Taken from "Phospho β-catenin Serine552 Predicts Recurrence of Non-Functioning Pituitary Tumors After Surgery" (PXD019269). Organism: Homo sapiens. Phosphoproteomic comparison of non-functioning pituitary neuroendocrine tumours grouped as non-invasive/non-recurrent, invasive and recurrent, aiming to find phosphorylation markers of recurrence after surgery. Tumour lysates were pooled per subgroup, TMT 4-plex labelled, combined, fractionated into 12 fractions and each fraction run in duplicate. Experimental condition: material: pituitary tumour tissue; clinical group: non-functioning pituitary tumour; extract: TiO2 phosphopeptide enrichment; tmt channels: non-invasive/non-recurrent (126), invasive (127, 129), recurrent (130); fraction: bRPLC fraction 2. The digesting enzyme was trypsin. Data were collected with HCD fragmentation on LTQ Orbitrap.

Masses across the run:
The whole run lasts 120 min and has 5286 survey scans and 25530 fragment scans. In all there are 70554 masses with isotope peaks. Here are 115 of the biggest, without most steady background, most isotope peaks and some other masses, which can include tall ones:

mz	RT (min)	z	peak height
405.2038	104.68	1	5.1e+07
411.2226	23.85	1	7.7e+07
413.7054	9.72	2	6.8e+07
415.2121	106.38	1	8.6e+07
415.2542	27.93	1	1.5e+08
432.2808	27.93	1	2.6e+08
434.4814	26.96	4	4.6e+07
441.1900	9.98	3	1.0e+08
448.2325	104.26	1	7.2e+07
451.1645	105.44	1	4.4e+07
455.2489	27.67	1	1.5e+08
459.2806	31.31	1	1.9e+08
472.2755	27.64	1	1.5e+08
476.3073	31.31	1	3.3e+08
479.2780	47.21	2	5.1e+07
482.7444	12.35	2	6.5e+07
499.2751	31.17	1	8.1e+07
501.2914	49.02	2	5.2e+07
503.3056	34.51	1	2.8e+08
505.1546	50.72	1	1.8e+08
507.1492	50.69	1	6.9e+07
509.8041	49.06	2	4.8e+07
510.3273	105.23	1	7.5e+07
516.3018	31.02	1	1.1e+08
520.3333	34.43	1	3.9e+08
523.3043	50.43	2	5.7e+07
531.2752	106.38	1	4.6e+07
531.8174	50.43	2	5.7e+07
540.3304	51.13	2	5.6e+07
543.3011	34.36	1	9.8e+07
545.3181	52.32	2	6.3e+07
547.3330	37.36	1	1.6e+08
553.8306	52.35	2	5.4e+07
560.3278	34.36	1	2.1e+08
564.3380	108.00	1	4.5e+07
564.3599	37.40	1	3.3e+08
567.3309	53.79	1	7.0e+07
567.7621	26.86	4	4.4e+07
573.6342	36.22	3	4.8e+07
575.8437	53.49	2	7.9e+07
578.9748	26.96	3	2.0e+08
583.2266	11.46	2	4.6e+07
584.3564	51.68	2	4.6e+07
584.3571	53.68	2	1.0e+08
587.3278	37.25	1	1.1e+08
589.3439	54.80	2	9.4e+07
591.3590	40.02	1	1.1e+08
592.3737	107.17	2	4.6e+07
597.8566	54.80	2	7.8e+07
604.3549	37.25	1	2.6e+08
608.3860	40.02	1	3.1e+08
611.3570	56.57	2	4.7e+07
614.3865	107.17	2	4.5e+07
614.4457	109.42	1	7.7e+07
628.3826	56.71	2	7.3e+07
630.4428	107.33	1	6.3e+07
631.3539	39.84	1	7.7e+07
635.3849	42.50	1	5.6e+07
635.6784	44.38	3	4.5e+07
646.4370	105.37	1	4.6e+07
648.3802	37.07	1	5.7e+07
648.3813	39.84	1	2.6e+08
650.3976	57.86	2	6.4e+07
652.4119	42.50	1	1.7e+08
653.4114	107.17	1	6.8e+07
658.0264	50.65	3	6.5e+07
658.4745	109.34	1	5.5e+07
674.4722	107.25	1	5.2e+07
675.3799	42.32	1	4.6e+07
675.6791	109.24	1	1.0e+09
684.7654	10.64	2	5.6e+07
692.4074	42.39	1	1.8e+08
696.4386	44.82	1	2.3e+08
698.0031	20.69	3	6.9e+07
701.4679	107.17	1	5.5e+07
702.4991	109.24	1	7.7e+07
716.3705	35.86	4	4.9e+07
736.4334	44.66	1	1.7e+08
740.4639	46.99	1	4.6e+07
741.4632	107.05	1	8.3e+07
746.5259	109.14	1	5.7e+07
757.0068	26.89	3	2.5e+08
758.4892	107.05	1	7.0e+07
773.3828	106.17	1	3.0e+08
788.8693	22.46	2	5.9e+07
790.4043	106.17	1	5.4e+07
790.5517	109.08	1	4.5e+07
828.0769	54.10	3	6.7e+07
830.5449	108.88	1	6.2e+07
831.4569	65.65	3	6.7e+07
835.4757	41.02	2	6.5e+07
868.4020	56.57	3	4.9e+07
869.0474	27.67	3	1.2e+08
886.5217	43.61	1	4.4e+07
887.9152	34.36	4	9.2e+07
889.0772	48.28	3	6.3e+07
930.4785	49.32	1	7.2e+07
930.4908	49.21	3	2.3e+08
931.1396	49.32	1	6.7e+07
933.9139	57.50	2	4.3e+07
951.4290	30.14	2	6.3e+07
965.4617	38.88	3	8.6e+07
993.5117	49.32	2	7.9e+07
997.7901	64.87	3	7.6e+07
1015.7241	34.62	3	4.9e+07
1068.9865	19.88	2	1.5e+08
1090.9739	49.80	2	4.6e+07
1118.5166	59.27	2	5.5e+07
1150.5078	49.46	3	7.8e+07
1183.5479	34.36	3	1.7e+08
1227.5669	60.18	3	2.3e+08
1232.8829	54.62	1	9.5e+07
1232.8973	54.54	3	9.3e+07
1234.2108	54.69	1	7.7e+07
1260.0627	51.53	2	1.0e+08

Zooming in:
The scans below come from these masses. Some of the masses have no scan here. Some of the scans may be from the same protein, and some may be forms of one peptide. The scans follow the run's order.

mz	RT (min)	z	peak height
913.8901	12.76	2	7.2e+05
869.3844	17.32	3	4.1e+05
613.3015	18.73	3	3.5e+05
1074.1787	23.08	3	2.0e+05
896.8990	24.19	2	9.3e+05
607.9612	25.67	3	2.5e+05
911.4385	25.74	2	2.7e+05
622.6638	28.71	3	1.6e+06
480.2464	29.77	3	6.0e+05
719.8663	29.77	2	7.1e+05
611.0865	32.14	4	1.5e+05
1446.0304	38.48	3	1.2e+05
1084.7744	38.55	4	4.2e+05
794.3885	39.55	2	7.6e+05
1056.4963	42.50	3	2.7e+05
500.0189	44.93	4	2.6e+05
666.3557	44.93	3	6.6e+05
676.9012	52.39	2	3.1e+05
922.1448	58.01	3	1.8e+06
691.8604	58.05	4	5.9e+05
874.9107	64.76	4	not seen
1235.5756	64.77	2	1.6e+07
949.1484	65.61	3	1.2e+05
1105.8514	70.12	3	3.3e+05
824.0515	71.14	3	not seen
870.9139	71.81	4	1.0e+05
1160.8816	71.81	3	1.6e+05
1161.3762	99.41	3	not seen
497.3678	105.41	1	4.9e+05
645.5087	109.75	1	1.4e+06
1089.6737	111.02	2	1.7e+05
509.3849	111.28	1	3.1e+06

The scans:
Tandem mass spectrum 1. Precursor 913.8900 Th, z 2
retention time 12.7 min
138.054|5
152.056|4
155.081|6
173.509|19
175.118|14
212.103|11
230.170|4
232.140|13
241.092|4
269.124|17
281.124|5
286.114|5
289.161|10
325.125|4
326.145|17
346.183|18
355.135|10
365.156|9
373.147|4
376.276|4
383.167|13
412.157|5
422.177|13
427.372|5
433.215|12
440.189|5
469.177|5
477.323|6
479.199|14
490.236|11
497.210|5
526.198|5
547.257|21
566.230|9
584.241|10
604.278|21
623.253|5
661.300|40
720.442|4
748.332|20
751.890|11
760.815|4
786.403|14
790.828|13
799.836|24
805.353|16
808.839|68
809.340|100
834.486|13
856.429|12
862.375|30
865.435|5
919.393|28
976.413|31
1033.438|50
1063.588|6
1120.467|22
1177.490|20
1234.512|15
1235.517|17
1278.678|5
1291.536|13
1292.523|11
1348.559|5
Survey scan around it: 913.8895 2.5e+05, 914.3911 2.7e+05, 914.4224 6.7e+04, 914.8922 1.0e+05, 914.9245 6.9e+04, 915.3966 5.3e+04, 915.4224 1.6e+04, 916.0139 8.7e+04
Peak labels: 175.118: y1, 232.140: y2, 289.161: y3, 433.215: y5, 490.236: y6, 547.257: y7, 604.278: y8, 661.300: y9, 760.815: b13-H2O++, 230.170: intact tag
Rank 1: (tmt)-EY(ph)RT(ph)LGGGGGGGSGGR (very high)

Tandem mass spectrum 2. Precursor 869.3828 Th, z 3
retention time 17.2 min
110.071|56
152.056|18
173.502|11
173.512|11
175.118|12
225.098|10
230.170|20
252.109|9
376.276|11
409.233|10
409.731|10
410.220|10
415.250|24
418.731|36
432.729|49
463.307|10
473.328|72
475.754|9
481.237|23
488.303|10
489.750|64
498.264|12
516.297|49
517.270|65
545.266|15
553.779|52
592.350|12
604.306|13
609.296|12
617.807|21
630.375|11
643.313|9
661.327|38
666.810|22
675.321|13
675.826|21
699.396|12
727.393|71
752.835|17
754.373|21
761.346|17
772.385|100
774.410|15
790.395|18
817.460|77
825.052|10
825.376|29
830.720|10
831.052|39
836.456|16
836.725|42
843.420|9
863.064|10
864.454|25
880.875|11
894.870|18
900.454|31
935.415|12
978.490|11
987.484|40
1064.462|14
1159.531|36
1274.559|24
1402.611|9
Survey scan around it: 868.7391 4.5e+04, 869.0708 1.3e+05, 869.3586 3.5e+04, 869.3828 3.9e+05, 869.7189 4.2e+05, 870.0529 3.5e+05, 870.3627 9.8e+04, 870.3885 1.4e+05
Peak labels: 175.118: y1, 517.270: y5, 604.306: y6, 661.327: y7, 774.410: y8, 415.250: b2, 516.297: b3, 727.393: b5, 864.454: b6, 432.729: b6++, 978.490: b7, 489.750: b7++, 553.779: b8++, 617.807: b9++, 675.321: b10++, 761.346: b12++, 643.313: y7-H2O, 900.454: y10-H3PO4, 987.484: y11-H3PO4, 1159.531: y13-H3PO4, 1274.559: y14-H3PO4, 1402.611: y15-H3PO4, 481.237: b7-NH3++, 545.266: b8-NH3++, 609.296: b9-NH3++, 666.810: b10-NH3++, 752.835: b12-NH3++, 488.303: a3, 699.396: a5, 836.456: a6, 836.725: precursor-H3PO4+++, 252.109: int(NH), 110.071: immonium H, 230.170: intact tag, 675.826: b10++ isotope
Rank 1: (tmt)-GQTPNHNQQDGDSGS(ph)LGSPSASR (high)

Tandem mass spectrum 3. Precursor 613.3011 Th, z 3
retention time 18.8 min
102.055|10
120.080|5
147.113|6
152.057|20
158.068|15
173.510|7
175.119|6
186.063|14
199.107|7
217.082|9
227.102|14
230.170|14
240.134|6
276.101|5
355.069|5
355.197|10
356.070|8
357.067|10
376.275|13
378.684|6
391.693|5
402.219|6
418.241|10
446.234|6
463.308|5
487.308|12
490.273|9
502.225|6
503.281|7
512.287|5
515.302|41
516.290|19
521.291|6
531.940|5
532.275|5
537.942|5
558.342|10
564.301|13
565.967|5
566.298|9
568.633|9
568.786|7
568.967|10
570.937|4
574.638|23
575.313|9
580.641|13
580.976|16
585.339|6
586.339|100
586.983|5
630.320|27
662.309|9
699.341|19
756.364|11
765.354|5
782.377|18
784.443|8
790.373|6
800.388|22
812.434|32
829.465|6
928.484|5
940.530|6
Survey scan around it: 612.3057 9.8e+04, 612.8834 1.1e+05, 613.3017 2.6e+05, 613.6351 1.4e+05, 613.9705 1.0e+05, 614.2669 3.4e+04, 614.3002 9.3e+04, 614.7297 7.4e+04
Peak labels: 175.119: y1, 662.309: y13++, 515.302: b3, 630.320: b4, 502.225: y10-NH3++, 512.287: y11-H3PO4++, 699.341: b5-H2O, 800.388: b6-H2O, 487.308: a3, 580.641: precursor-H3PO4+++, 240.134: int(PAA), 230.170: intact tag, 580.976: precursor-H3PO4+++ isotope
Rank 1: (tmt)-GLDDSTGGTPLT(ph)PAAR (low); or (tmt)-GLDDS(ph)TGGTPLTPAAR (very low); or (tmt)-GLDDSTGGT(ph)PLTPAAR (very low)
The fragments leave the site open.

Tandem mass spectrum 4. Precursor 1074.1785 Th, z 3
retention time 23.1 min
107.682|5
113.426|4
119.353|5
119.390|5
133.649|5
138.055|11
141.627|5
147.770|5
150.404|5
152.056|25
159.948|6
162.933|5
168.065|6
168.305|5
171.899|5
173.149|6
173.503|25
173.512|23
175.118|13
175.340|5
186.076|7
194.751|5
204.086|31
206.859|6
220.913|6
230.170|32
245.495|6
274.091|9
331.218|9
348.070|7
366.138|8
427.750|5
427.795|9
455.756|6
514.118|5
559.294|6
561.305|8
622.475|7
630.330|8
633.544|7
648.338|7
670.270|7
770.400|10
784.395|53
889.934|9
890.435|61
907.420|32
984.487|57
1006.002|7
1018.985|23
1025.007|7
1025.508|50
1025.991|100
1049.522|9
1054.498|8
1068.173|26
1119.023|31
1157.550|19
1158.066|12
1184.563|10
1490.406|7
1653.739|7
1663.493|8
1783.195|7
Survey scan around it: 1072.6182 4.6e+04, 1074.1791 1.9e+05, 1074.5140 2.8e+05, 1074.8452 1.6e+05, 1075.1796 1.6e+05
Peak labels: 175.118: y1, 559.294: y6, 630.330: y7, 984.487: y10, 1184.563: y12, 1653.739: y16, 1006.002: y17++, 1049.522: y18++, 1157.550: y20++, 331.218: b1, 561.305: b3, 648.338: b4, 907.420: b7, 784.395: b11++, 890.435: b13++, 1018.985: b15++, 1054.498: b16++, 1119.023: b17++, 1068.173: precursor-H2O+++, 670.270: int(PDQEAE), 230.170: intact tag
Rank 1: (tmt)-TTESGSDSESK(tmt)PDQEAEPQEAAGAQGR (very high)

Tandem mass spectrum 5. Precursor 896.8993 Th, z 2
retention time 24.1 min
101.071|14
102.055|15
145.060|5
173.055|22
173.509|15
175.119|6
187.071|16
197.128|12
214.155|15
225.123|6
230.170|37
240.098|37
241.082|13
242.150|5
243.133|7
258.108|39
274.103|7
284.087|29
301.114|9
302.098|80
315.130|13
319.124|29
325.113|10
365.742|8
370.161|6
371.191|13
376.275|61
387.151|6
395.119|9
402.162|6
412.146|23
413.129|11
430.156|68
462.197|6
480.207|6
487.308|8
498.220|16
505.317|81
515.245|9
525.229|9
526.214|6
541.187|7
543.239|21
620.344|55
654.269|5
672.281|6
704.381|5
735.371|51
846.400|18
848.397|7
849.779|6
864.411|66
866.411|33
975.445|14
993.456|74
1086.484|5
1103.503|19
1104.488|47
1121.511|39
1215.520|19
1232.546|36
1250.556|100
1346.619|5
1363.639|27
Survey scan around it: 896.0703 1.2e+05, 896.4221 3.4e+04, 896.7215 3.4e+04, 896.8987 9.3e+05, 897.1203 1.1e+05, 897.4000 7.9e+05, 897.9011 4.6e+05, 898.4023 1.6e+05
Peak labels: 376.275: y1, 505.317: y2, 620.344: y3, 735.371: y4, 864.411: y5, 993.456: y6, 1121.511: y7, 1250.556: y8, 1363.639: y9, 173.055: b2, 302.098: b3, 430.156: b4, 543.239: b5, 672.281: b6, 487.308: y2-H2O, 846.400: y5-H2O, 975.445: y6-H2O, 1103.503: y7-H2O, 1104.488: y7-NH3, 1232.546: y8-H2O, 1346.619: y9-NH3, 284.087: b3-H2O, 412.146: b4-H2O, 413.129: b4-NH3, 525.229: b5-H2O, 526.214: b5-NH3, 654.269: b6-H2O, 145.060: a2, 274.103: a3, 402.162: a4, 515.245: a5, 187.071: int(GE), 214.155: int(QI-CO), 225.123: int(IE-H2O), 240.098: int(EQ-H2O), 242.150: int(QI), 243.133: int(IE), 258.108: int(EQ), 315.130: int(GEQ), 371.191: int(EQI), 387.151: int(EQE), 101.071: immonium Q, 102.055: immonium E, 230.170: intact tag
Rank 1: DGEQIEQEEDDEK(tmt) (very high)

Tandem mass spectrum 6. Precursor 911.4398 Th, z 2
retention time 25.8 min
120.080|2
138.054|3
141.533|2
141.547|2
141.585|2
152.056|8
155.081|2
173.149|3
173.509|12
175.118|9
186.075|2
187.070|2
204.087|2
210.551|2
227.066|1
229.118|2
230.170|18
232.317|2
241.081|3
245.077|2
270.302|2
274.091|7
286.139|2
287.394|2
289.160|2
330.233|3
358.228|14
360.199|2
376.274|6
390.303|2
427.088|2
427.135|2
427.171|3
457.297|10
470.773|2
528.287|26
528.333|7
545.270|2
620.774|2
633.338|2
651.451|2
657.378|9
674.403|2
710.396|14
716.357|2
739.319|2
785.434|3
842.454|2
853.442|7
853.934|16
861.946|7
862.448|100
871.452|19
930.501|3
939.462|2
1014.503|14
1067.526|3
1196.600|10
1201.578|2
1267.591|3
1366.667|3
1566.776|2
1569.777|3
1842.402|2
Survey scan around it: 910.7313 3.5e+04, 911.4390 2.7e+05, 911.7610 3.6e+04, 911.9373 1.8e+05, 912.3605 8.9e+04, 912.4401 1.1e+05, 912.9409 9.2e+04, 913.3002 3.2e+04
Peak labels: 175.118: y1, 289.160: y2, 360.199: y3, 528.287: y5, 358.228: b1, 457.297: b2, 528.333: b3, 657.378: b4, 785.434: b5, 842.454: b6, 1014.503: b8, 710.396: y7-H3PO4, 939.462: y10-H3PO4, 1067.526: y11-H3PO4, 1267.591: y13-H3PO4, 1366.667: y14-H3PO4, 1196.600: b10-H3PO4, 330.233: a1, 862.448: precursor-H3PO4++, 229.118: int(DL), 286.139: int(GDL), 230.170: intact tag
Rank 1: (tmt)-QVAEQGGDLS(ph)PAANR (very high)

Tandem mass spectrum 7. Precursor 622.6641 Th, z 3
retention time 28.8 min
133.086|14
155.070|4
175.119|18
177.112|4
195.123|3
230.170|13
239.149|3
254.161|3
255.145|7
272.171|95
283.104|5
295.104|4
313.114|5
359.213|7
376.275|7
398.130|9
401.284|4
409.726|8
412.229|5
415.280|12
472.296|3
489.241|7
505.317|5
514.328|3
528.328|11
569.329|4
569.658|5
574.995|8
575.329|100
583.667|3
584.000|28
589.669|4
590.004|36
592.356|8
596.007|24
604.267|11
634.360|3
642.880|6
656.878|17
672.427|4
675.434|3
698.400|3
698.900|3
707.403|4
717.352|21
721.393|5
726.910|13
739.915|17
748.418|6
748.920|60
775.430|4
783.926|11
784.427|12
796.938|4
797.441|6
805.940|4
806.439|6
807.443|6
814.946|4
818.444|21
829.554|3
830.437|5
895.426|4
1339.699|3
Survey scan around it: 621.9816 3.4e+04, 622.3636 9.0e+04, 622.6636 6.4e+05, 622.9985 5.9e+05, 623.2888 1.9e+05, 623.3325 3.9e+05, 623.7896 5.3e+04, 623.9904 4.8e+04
Peak labels: 175.119: y1, 272.171: y2, 359.213: b1, 472.296: b2, 829.554: b3, 415.280: b3++, 528.328: b5++, 592.356: b6++, 656.878: b7++, 707.403: b8++, 254.161: y2-H2O, 255.145: y2-NH3, 698.400: b8-H2O++, 748.920: b9-H3PO4++, 797.441: b10-H3PO4++, 590.004: precursor-H3PO4+++, 230.170: intact tag, 698.900: b8-H2O++ isotope
Rank 1: (tmt)-ELK(tmt)PEQETT(ph)PR (high)

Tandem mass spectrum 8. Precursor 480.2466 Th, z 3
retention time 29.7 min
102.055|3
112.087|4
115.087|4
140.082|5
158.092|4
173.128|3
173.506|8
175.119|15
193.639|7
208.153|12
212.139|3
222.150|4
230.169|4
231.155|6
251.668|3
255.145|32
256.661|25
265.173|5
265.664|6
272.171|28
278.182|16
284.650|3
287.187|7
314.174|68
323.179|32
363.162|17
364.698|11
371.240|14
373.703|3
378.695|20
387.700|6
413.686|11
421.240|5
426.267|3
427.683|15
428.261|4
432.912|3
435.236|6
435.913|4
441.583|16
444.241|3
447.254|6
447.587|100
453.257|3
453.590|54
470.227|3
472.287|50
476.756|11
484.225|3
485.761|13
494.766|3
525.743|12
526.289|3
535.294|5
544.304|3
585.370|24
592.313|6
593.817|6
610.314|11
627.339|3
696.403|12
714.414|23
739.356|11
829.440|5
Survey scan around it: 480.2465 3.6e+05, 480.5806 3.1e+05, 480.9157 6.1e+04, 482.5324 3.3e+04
Peak labels: 175.119: y1, 272.171: y2, 371.240: y3, 472.287: y4, 585.370: y5, 714.414: y6, 829.440: y7, 193.639: b1++, 222.150: b2++, 363.162: b4++, 427.683: b5++, 484.225: b6++, 158.092: y1-NH3, 255.145: y2-NH3, 696.403: y6-H2O, 426.267: b2-NH3, 256.661: b3-H3PO4++, 627.339: b4-H3PO4, 314.174: b4-H3PO4++, 378.695: b5-H3PO4++, 435.236: b6-H3PO4++, 485.761: b7-H3PO4++, 525.743: b7-H2O++, 535.294: b8-H3PO4++, 447.587: precursor-H3PO4+++, 102.055: immonium E, 112.087: immonium R-NH3, 230.169: intact tag
Rank 1: (tmt)-RGS(ph)DELTVPR (very high)

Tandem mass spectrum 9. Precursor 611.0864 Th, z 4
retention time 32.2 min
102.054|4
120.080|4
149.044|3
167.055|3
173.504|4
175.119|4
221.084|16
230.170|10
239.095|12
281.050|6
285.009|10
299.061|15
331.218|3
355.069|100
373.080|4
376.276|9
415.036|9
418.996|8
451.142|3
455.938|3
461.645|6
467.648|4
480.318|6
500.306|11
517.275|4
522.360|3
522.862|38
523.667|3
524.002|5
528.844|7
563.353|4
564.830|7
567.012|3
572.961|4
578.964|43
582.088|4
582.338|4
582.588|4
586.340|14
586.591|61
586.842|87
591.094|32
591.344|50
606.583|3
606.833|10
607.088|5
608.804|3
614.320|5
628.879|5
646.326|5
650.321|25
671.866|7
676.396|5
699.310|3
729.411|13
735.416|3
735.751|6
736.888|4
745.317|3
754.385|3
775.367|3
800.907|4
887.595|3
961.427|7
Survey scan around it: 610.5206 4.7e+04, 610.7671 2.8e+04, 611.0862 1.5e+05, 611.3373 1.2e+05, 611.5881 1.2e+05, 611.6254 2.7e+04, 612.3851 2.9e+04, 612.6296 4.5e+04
Peak labels: 376.276: y1, 522.862: y5++, 646.326: b4, 775.367: b5, 961.427: b7, 608.804: b9++, 699.310: b10++, 650.321: b10-H3PO4++, 586.591: precursor-H3PO4++++, 606.583: precursor-H2O++++, 606.833: precursor-NH3++++, 102.054: immonium E, 230.170: intact tag, 586.842: precursor-H3PO4++++ isotope, 607.088: precursor-NH3++++ isotope
Rank 1: (tmt)-SEAEEGEVRT(ph)PTK(tmt)IK(tmt) (very high)

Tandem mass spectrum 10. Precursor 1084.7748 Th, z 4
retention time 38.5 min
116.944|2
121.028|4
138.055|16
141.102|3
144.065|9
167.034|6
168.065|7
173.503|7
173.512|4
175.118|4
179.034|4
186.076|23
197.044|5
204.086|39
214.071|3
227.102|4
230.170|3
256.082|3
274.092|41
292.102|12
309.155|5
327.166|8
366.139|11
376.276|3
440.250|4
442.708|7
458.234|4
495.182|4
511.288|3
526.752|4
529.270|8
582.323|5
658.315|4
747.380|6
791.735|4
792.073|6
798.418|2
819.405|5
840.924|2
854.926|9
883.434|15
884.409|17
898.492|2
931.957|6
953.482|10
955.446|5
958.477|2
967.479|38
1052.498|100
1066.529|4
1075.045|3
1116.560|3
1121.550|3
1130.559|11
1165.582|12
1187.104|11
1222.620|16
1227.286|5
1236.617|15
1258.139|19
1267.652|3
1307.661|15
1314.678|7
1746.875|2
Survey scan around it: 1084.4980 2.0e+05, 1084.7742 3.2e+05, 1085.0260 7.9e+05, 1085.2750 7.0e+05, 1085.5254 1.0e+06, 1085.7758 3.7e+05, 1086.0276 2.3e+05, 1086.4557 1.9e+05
Peak labels: 175.118: y1, 458.234: y4, 529.270: y5, 658.315: y6, 884.409: y8, 442.708: y8++, 955.446: y9, 1052.498: y10, 526.752: y10++, 1165.582: y11, 1236.617: y12, 1307.661: y13, 898.492: b7, 1267.652: b12, 747.380: b14++, 819.405: b16++, 854.926: b17++, 883.434: b18++, 931.957: b19++, 967.479: b20++, 1066.529: b22++, 1130.559: b23++, 1187.104: b24++, 1222.620: b25++, 1258.139: b26++, 1314.678: b27++, 958.477: b20-H2O++, 1121.550: b23-H2O++, 138.055: HexNAc fragment oxonium, 144.065: HexNAc fragment oxonium, 168.065: HexNAc-2H2O oxonium, 186.076: HexNAc-H2O oxonium, 204.086: HexNAc oxonium, 274.092: NeuAc-H2O oxonium, 292.102: NeuAc oxonium, 366.139: HexHexNAc oxonium, 1227.286: Y0+++, 227.102: int(PE), 309.155: int(PTQ-H2O), 327.166: int(PTQ), 440.250: int(PTQL), 511.288: int(PTQLA), 582.323: int(PTQLAA), 230.170: intact tag
Rank 1: (tmt)-TRPGEAGPGASGPESGAGPAPTQLAALPAPEEAGPER + O-linked sugar of composition HexNAc1Hex1NeuAc1 (+656.228 Da) (site open) (high)

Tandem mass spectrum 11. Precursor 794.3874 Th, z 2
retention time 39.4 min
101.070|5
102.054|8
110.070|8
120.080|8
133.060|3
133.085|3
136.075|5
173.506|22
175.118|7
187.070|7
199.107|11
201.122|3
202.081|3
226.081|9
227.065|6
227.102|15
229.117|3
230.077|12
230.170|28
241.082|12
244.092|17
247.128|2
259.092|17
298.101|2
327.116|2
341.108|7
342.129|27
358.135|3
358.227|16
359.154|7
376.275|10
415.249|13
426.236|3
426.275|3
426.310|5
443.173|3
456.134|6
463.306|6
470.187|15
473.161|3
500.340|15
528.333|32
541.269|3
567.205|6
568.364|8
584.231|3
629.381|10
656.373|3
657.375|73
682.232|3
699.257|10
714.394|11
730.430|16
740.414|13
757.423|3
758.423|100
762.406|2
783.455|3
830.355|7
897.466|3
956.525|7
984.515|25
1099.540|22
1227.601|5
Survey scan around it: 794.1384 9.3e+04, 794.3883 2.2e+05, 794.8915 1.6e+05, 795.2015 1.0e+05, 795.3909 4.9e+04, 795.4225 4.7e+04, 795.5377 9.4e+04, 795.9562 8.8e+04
Peak labels: 247.128: y2, 830.355: y7, 358.227: b1, 415.249: b2, 528.333: b3, 657.375: b4, 758.423: b5, 984.515: b7, 1099.540: b8, 1227.601: b9, 229.117: y2-H2O, 740.414: b5-H2O, 500.340: a3, 629.381: a4, 730.430: a5, 956.525: a7, 199.107: int(TP), 202.081: int(ND-CO), 227.102: int(PE), 230.077: int(ND), 244.092: int(DQ), 342.129: int(PED), 358.135: int(DQN), 443.173: int(TPED), 470.187: int(PEDQ), 473.161: int(DQND), 584.231: int(PEDQN), 699.257: int(PEDQND), 101.070: immonium Q, 102.054: immonium E, 230.170: intact tag
Rank 1: (tmt)-QGIETPEDQNDL (very high)

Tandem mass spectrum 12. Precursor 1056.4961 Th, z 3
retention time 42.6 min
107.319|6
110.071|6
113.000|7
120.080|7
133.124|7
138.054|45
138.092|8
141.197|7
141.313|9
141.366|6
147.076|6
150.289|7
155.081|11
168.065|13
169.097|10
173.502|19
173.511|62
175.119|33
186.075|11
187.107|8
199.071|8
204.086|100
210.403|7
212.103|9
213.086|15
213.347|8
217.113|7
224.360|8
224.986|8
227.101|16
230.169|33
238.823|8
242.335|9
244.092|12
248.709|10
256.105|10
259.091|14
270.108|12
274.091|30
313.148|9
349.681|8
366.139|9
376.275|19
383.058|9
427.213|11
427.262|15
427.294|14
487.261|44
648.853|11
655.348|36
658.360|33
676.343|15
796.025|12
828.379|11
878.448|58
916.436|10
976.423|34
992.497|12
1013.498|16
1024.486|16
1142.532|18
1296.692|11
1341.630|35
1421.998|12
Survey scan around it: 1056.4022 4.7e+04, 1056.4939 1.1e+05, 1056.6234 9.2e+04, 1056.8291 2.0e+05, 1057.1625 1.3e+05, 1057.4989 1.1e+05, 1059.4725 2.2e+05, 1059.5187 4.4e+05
Peak labels: 175.119: y1, 487.261: y4, 655.348: y6, 976.423: y9, 658.360: b4, 1013.498: b7, 1142.532: b8, 1341.630: b10, 878.448: y9-H3PO4, 828.379: y17-NH3++, 270.108: int(GPD), 313.148: int(PSQ), 230.169: intact tag
Rank 1: (tmt)-LGEEPEEEAQGPDAPAAASLPGS(ph)PAPSQR (high)

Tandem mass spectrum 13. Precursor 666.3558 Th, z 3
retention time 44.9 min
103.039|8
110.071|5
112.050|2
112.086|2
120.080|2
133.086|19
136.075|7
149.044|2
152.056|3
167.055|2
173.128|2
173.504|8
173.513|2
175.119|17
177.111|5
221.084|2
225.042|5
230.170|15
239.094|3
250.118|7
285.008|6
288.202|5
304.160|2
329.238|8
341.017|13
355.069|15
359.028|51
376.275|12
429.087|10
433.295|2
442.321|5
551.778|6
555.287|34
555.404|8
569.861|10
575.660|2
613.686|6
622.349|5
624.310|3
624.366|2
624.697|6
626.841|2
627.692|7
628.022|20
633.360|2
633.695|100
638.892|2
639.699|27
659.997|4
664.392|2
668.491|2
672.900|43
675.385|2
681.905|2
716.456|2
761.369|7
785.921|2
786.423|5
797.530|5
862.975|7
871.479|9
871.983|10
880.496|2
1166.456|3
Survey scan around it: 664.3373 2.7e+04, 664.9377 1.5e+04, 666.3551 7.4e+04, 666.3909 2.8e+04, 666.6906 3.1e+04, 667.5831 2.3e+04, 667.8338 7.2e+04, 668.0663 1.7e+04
Peak labels: 175.119: y1, 304.160: y2, 555.287: y5, 329.238: b1, 442.321: b2, 555.404: b3, 668.491: b4, 797.530: b5, 569.861: b8++, 624.310: y6-H3PO4, 761.369: y7-H3PO4, 551.778: y10-H3PO4++, 785.921: y14-H3PO4++, 672.900: b10-H3PO4++, 862.975: b14-H3PO4++, 633.695: precursor-H3PO4+++, 110.071: immonium H, 112.086: immonium R-NH3, 230.170: intact tag
Rank 1: (tmt)-VLLLEANRHS(ph)PGPER (very high)

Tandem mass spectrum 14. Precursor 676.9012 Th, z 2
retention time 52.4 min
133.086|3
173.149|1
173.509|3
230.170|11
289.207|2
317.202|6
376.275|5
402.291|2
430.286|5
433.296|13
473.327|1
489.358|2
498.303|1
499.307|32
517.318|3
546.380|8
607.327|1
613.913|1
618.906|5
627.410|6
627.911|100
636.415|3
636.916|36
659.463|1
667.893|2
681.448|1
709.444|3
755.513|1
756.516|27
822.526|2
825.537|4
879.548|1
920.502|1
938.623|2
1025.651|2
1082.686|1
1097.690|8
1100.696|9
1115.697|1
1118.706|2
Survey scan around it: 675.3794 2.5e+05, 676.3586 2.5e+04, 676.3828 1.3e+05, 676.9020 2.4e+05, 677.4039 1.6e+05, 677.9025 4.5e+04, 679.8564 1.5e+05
Peak labels: 376.275: y1, 433.296: y2, 546.380: y3, 659.463: y4, 756.516: y5, 317.202: b1, 430.286: b2, 920.502: b6, 825.537: y6-H3PO4, 938.623: y7-H3PO4, 499.307: b3-H3PO4, 709.444: b5-H3PO4, 822.526: b6-H3PO4, 879.548: b7-H3PO4, 289.207: a1, 402.291: a2, 627.911: precursor-H3PO4++, 667.893: precursor-H2O++, 230.170: intact tag
Rank 1: (tmt)-SLS(ph)PIIGK(tmt) (very high)

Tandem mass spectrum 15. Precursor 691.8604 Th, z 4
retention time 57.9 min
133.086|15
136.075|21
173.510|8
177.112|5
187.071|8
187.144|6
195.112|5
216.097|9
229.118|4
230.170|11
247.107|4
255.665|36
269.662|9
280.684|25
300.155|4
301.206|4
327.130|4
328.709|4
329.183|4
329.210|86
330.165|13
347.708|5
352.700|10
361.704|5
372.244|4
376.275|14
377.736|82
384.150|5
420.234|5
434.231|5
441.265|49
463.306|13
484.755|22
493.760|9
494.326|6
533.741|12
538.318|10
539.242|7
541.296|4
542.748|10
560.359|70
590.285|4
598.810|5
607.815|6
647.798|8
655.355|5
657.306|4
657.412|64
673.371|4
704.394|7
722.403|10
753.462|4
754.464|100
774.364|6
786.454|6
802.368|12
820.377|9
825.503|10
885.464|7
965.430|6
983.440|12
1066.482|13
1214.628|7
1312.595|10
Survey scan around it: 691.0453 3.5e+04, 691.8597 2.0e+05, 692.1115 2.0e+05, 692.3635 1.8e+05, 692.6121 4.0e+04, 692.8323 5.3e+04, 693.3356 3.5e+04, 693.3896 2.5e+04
Peak labels: 376.275: y1, 463.306: y2, 560.359: y3, 280.684: y3++, 657.412: y4, 329.210: y4++, 754.464: y5, 377.736: y5++, 825.503: y6, 301.206: b1, 372.244: b2, 539.242: b3, 820.377: b6, 983.440: b7, 1312.595: b10, 441.265: b3-H3PO4, 538.318: b4-H3PO4, 722.403: b6-H3PO4, 802.368: b6-H2O, 885.464: b7-H3PO4, 965.430: b7-H2O, 1066.482: b8-H2O, 1214.628: b10-H3PO4, 187.071: int(GE), 195.112: int(PP), 216.097: int(SQ), 229.118: int(LD), 300.155: int(LGE), 329.183: int(SQL), 330.165: int(TLD), 136.075: immonium Y, 230.170: intact tag
Rank 1: (tmt)-AAS(ph)PPSYTLDLGESQLAPPPSK(tmt) (very high)

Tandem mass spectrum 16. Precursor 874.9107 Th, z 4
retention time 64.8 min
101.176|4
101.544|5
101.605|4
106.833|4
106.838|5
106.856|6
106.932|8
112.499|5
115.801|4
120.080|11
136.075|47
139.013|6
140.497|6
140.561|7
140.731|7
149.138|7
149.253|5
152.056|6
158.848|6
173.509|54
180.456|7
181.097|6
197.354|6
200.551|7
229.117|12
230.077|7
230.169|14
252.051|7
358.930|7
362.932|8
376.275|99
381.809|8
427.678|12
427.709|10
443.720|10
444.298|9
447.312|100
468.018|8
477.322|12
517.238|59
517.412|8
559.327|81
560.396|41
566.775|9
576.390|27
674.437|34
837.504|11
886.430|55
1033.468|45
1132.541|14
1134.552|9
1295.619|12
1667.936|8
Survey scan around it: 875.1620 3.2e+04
Peak labels: 376.275: y1, 447.312: y2, 560.396: y3, 674.437: y4, 837.504: y5, 444.298: b2, 559.327: b3, 886.430: b6, 1033.468: b7, 1132.541: b8, 229.117: int(LD), 230.077: int(DN), 136.075: immonium Y, 230.169: intact tag
Rank 1: (tmt)-TLDPDDM(ox)VYC(cam)GIYDNALDNDNYNLAK(tmt) (high)

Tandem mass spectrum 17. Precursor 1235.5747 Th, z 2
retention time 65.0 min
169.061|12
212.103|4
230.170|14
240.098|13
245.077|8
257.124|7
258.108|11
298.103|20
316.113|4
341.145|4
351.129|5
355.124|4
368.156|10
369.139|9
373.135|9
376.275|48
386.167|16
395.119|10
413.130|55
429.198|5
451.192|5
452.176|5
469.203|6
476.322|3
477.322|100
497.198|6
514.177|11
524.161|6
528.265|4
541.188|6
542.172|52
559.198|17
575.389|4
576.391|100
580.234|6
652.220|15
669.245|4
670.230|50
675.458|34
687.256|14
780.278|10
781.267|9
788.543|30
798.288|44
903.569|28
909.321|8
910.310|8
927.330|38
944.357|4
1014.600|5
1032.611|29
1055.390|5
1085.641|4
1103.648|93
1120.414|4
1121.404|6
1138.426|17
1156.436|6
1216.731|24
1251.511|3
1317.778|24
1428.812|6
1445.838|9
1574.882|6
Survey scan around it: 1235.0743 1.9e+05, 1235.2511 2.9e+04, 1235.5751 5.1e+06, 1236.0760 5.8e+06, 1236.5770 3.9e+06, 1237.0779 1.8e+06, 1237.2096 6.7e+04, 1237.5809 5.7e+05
Peak labels: 376.275: y1, 477.322: y2, 576.391: y3, 675.458: y4, 788.543: y5, 903.569: y6, 1032.611: y7, 1103.648: y8, 1216.731: y9, 1317.778: y10, 1445.838: y11, 1574.882: y12, 1014.600: y7-H2O, 1085.641: y8-H2O, 1428.812: y11-NH3, 169.061: b2-H3PO4, 298.103: b3-H3PO4, 413.130: b4-H3PO4, 542.172: b5-H3PO4, 670.230: b6-H3PO4, 798.288: b7-H3PO4, 927.330: b8-H3PO4, 1055.390: b9-H3PO4, 1156.436: b10-H3PO4, 240.098: int(EQ-H2O), 245.077: int(ED), 257.124: int(QQ), 258.108: int(EQ), 316.113: int(AED), 355.124: int(DEQ-H2O), 368.156: int(EQQ-H2O), 373.135: int(DEQ), 386.167: int(EQQ), 429.198: int(IAED), 230.170: intact tag
Rank 1: (ac)-S(ph)GEDEQQEQTIAEDLVVTK(tmt) (very high)

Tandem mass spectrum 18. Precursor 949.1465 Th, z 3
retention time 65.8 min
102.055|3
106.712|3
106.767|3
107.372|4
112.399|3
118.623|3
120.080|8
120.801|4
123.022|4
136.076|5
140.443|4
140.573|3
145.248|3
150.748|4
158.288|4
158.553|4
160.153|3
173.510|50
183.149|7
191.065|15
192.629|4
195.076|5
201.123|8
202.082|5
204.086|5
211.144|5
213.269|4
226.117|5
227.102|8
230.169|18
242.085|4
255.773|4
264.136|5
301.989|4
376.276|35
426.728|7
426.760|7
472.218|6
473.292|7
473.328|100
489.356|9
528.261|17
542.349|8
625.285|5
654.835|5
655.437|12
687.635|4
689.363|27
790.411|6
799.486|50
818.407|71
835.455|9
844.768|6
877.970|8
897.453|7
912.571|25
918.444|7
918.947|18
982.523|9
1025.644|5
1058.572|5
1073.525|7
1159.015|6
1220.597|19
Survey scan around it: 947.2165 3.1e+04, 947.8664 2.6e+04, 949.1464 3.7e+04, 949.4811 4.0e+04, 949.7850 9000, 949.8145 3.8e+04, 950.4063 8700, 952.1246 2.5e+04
Peak labels: 376.276: y1, 473.328: y2, 897.453: y6, 473.292: b3, 689.363: b5, 818.407: b6, 1073.525: b9, 1220.597: b10, 542.349: y3-H3PO4, 655.437: y4-H3PO4, 799.486: y6-H3PO4, 912.571: y7-H3PO4, 1025.644: y8-H3PO4, 790.411: a6, 201.123: int(SL), 202.082: int(SN), 227.102: int(EP), 102.055: immonium E, 120.080: immonium F, 230.169: intact tag
Rank 1: (tmt)-AATSEEPTGFSVDSNLLGSLS(ph)PK(tmt) (very high)

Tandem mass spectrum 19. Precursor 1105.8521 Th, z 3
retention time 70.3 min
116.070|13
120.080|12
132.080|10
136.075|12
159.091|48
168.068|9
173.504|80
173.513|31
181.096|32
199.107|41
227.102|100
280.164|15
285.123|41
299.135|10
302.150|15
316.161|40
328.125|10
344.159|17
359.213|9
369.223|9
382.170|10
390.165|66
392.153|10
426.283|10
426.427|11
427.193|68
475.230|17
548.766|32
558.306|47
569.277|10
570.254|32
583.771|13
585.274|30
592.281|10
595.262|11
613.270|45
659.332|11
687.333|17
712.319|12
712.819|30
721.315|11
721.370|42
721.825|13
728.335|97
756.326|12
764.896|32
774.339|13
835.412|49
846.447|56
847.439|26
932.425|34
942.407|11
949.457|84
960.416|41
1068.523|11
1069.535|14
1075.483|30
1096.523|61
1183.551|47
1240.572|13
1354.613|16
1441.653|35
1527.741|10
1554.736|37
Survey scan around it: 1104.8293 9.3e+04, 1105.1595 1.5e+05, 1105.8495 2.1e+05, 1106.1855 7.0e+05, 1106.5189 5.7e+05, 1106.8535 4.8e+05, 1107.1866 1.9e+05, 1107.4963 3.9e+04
Peak labels: 116.070: y1, 302.150: y2, 728.335: y7, 1075.483: y10, 359.213: b1, 558.306: b3, 721.370: b4, 835.412: b5, 949.457: b6, 1096.523: b7, 1183.551: b8, 1240.572: b9, 1354.613: b10, 1441.653: b11, 1554.736: b12, 613.270: y6-H2O, 960.416: y9-H2O, 932.425: b6-NH3, 1068.523: a7, 181.096: int(PT-H2O), 199.107: int(PT), 227.102: int(PE), 299.135: int(PGSG), 390.165: int(PEY), 392.153: int(YNN), 427.193: int(PGSGQ), 687.333: int(PEYPTV), 120.080: immonium F, 136.075: immonium Y, 159.091: immonium W, 1069.535: a7 isotope
Rank 1: (tmt)-EAQYNNFSGNSLPEYPTVPSYPGSGQWP (very high)

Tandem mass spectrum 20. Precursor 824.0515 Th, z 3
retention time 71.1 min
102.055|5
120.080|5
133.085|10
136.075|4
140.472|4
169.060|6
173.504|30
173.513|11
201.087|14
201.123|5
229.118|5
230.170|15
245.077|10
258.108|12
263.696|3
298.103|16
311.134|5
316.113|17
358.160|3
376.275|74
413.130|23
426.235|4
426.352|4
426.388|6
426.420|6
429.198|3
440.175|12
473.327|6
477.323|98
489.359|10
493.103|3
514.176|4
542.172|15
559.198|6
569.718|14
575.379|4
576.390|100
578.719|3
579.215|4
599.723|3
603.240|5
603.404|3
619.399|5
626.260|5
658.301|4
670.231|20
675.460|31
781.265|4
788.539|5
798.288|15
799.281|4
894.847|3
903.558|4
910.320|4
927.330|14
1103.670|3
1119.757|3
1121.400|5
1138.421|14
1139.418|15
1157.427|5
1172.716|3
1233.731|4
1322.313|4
Same neutral mass as scan 17, at another charge, but 6 min later. Recurring here: that scan's y1, y2, y3, y4 and y5.
Peak labels: 376.275: y1, 477.323: y2, 576.390: y3, 675.460: y4, 788.539: y5, 169.060: b2-H3PO4, 298.103: b3-H3PO4, 413.130: b4-H3PO4, 542.172: b5-H3PO4, 670.231: b6-H3PO4, 798.288: b7-H3PO4, 927.330: b8-H3PO4, 201.087: int(AE), 201.123: int(VT), 229.118: int(DL), 245.077: int(ED), 258.108: int(EQ), 316.113: int(AED), 358.160: int(EDL), 429.198: int(IAED), 102.055: immonium E, 230.170: intact tag
Rank 1: (ac)-S(ph)GEDEQQEQTIAEDLVVTK(tmt) (very high)

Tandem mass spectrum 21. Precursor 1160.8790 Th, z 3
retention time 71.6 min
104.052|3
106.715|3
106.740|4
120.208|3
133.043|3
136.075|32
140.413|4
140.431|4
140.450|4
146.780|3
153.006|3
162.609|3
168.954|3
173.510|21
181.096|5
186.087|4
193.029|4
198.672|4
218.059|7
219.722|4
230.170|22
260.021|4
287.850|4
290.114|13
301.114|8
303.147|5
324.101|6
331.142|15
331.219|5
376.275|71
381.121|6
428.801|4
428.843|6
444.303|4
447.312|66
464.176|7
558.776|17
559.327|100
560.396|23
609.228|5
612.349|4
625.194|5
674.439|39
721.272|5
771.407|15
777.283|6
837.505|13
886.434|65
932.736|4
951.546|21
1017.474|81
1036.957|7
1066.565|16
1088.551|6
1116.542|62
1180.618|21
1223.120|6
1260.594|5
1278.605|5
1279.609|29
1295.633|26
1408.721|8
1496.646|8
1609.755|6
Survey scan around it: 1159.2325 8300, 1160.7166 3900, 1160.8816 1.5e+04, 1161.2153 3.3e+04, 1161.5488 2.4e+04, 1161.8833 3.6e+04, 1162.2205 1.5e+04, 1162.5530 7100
Against scan 16, this peptide measures about 16.00 Da lighter. Recurring here: that scan's b2, b3, b6, y1, y2, y3, y4 and y5. Moved by the same mass: that scan's b7 to 1017.474, b8 to 1116.542.
Peak labels: 376.275: y1, 447.312: y2, 560.396: y3, 674.439: y4, 837.505: y5, 951.546: y6, 1066.565: y7, 1180.618: y8, 1295.633: y9, 1408.721: y10, 331.219: b1, 444.303: b2, 559.327: b3, 771.407: b5, 886.434: b6, 1017.474: b7, 1116.542: b8, 1279.609: b9, 1496.646: b11, 1609.755: b12, 1278.605: y9-NH3, 1088.551: a8, 186.087: int(NA), 218.059: int(C(cam)G), 301.114: int(DNA), 324.101: int(YC(cam)), 331.142: int(C(cam)GI), 381.121: int(YC(cam)G), 464.176: int(YDNA), 104.052: immonium M, 133.043: immonium C(cam), 136.075: immonium Y, 230.170: intact tag
Rank 1: (tmt)-TLDPDDMVYC(cam)GIYDNALDNDNYNLAK(tmt) (very high)

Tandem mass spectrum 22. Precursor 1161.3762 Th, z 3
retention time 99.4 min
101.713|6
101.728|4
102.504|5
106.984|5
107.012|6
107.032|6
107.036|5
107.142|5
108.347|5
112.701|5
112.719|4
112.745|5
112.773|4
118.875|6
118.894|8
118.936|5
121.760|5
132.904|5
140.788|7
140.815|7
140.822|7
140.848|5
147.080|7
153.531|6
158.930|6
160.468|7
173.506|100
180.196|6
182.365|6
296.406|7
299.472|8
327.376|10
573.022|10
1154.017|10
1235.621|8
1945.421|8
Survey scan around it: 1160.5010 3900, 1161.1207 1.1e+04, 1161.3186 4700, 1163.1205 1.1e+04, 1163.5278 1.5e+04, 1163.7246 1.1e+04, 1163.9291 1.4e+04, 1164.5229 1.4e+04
Peak labels: -
Rank 1: unassigned

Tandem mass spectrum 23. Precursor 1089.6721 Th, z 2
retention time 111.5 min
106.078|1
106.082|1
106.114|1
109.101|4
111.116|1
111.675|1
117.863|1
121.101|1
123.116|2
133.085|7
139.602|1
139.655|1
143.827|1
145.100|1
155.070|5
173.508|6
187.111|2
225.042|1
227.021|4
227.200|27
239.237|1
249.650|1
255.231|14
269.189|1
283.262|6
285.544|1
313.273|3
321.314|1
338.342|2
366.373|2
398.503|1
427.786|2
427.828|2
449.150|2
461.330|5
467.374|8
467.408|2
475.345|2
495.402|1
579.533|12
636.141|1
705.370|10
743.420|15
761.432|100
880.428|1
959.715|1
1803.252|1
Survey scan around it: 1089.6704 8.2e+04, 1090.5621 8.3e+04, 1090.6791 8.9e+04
Peak labels: -
Rank 1: not identified

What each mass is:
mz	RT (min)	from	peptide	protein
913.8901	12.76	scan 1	(tmt)-EY(ph)RT(ph)LGGGGGGGSGGR	SRCIN1
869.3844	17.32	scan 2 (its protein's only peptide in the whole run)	(tmt)-GQTPNHNQQDGDSGS(ph)LGSPSASR	SMPD3 (rests on one peptide)
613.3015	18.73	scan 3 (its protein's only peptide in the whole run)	(tmt)-GLDDSTGGTPLT(ph)PAAR (site uncertain)	NDE1 (rests on one peptide)
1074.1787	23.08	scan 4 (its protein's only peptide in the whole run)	(tmt)-TTESGSDSESK(tmt)PDQEAEPQEAAGAQGR	EPB41L3 (rests on one peptide)
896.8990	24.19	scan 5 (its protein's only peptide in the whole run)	DGEQIEQEEDDEK(tmt)	NCAM1 (rests on one peptide)
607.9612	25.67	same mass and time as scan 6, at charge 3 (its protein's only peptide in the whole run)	(tmt)-QVAEQGGDLS(ph)PAANR	STK10 (rests on one peptide)
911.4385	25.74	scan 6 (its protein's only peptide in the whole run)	(tmt)-QVAEQGGDLS(ph)PAANR	STK10 (rests on one peptide)
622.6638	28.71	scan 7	(tmt)-ELK(tmt)PEQETT(ph)PR	EPB41L1
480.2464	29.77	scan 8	(tmt)-RGS(ph)DELTVPR	SRCIN1
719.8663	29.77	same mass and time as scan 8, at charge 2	(tmt)-RGS(ph)DELTVPR	SRCIN1
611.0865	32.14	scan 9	(tmt)-SEAEEGEVRT(ph)PTK(tmt)IK(tmt)	EPB41L1
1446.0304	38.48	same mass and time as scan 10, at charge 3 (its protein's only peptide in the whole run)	(tmt)-TRPGEAGPGASGPESGAGPAPTQLAALPAPEEAGPER with O-linked sugar of composition HexNAc1Hex1NeuAc1 (+656.228 Da); the site is not settled	VWA1 (rests on one peptide)
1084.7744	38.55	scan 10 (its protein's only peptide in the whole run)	(tmt)-TRPGEAGPGASGPESGAGPAPTQLAALPAPEEAGPER, carrying O-linked sugar of composition HexNAc1Hex1NeuAc1 (+656.228 Da) at an undetermined site	VWA1 (rests on one peptide)
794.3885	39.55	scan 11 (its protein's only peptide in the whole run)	(tmt)-QGIETPEDQNDL	SF1 (rests on one peptide)
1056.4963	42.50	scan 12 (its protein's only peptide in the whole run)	(tmt)-LGEEPEEEAQGPDAPAAASLPGS(ph)PAPSQR	FMN2 (rests on one peptide)
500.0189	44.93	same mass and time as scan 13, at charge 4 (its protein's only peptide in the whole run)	(tmt)-VLLLEANRHS(ph)PGPER	CLIP2 (rests on one peptide)
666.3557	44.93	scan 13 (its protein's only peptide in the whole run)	(tmt)-VLLLEANRHS(ph)PGPER	CLIP2 (rests on one peptide)
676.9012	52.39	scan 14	(tmt)-SLS(ph)PIIGK(tmt)	EPB41L1
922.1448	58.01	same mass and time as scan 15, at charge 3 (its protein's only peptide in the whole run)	(tmt)-AAS(ph)PPSYTLDLGESQLAPPPSK(tmt)	STRIP2 (rests on one peptide)
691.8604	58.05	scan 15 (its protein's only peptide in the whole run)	(tmt)-AAS(ph)PPSYTLDLGESQLAPPPSK(tmt)	STRIP2 (rests on one peptide)
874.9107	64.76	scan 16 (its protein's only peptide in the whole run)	(tmt)-TLDPDDM(ox)VYC(cam)GIYDNALDNDNYNLAK(tmt)	AGL (rests on one peptide)
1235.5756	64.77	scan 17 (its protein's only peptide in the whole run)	(ac)-S(ph)GEDEQQEQTIAEDLVVTK(tmt)	PA2G4 (rests on one peptide)
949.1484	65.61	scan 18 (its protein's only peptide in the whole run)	(tmt)-AATSEEPTGFSVDSNLLGSLS(ph)PK(tmt)	ARHGEF17 (rests on one peptide)
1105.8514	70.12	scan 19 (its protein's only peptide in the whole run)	(tmt)-EAQYNNFSGNSLPEYPTVPSYPGSGQWP	SCAMP4 (rests on one peptide)
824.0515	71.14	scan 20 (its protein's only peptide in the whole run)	(ac)-S(ph)GEDEQQEQTIAEDLVVTK(tmt)	PA2G4 (rests on one peptide)
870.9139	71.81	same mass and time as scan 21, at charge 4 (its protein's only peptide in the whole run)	(tmt)-TLDPDDMVYC(cam)GIYDNALDNDNYNLAK(tmt)	AGL (rests on one peptide)
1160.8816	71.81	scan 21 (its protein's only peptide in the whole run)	(tmt)-TLDPDDMVYC(cam)GIYDNALDNDNYNLAK(tmt)	AGL (rests on one peptide)
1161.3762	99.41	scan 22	unassigned	-
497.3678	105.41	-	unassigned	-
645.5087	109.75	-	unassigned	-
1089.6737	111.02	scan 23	unassigned	-
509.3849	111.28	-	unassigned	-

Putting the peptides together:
- Scans 1 and 8: 2 peptides of SRC kinase signaling inhibitor 1 (SRCIN1, Q9C0H9). These scans cover residues 27-42 and 985-994 of its 1183 residues.
- Scans 7, 9 and 14: 3 peptides of Band 4.1-like protein 1 (EPB41L1, Q9H4G0). These scans cover residues 466-491 and 782-789 of its 881 residues.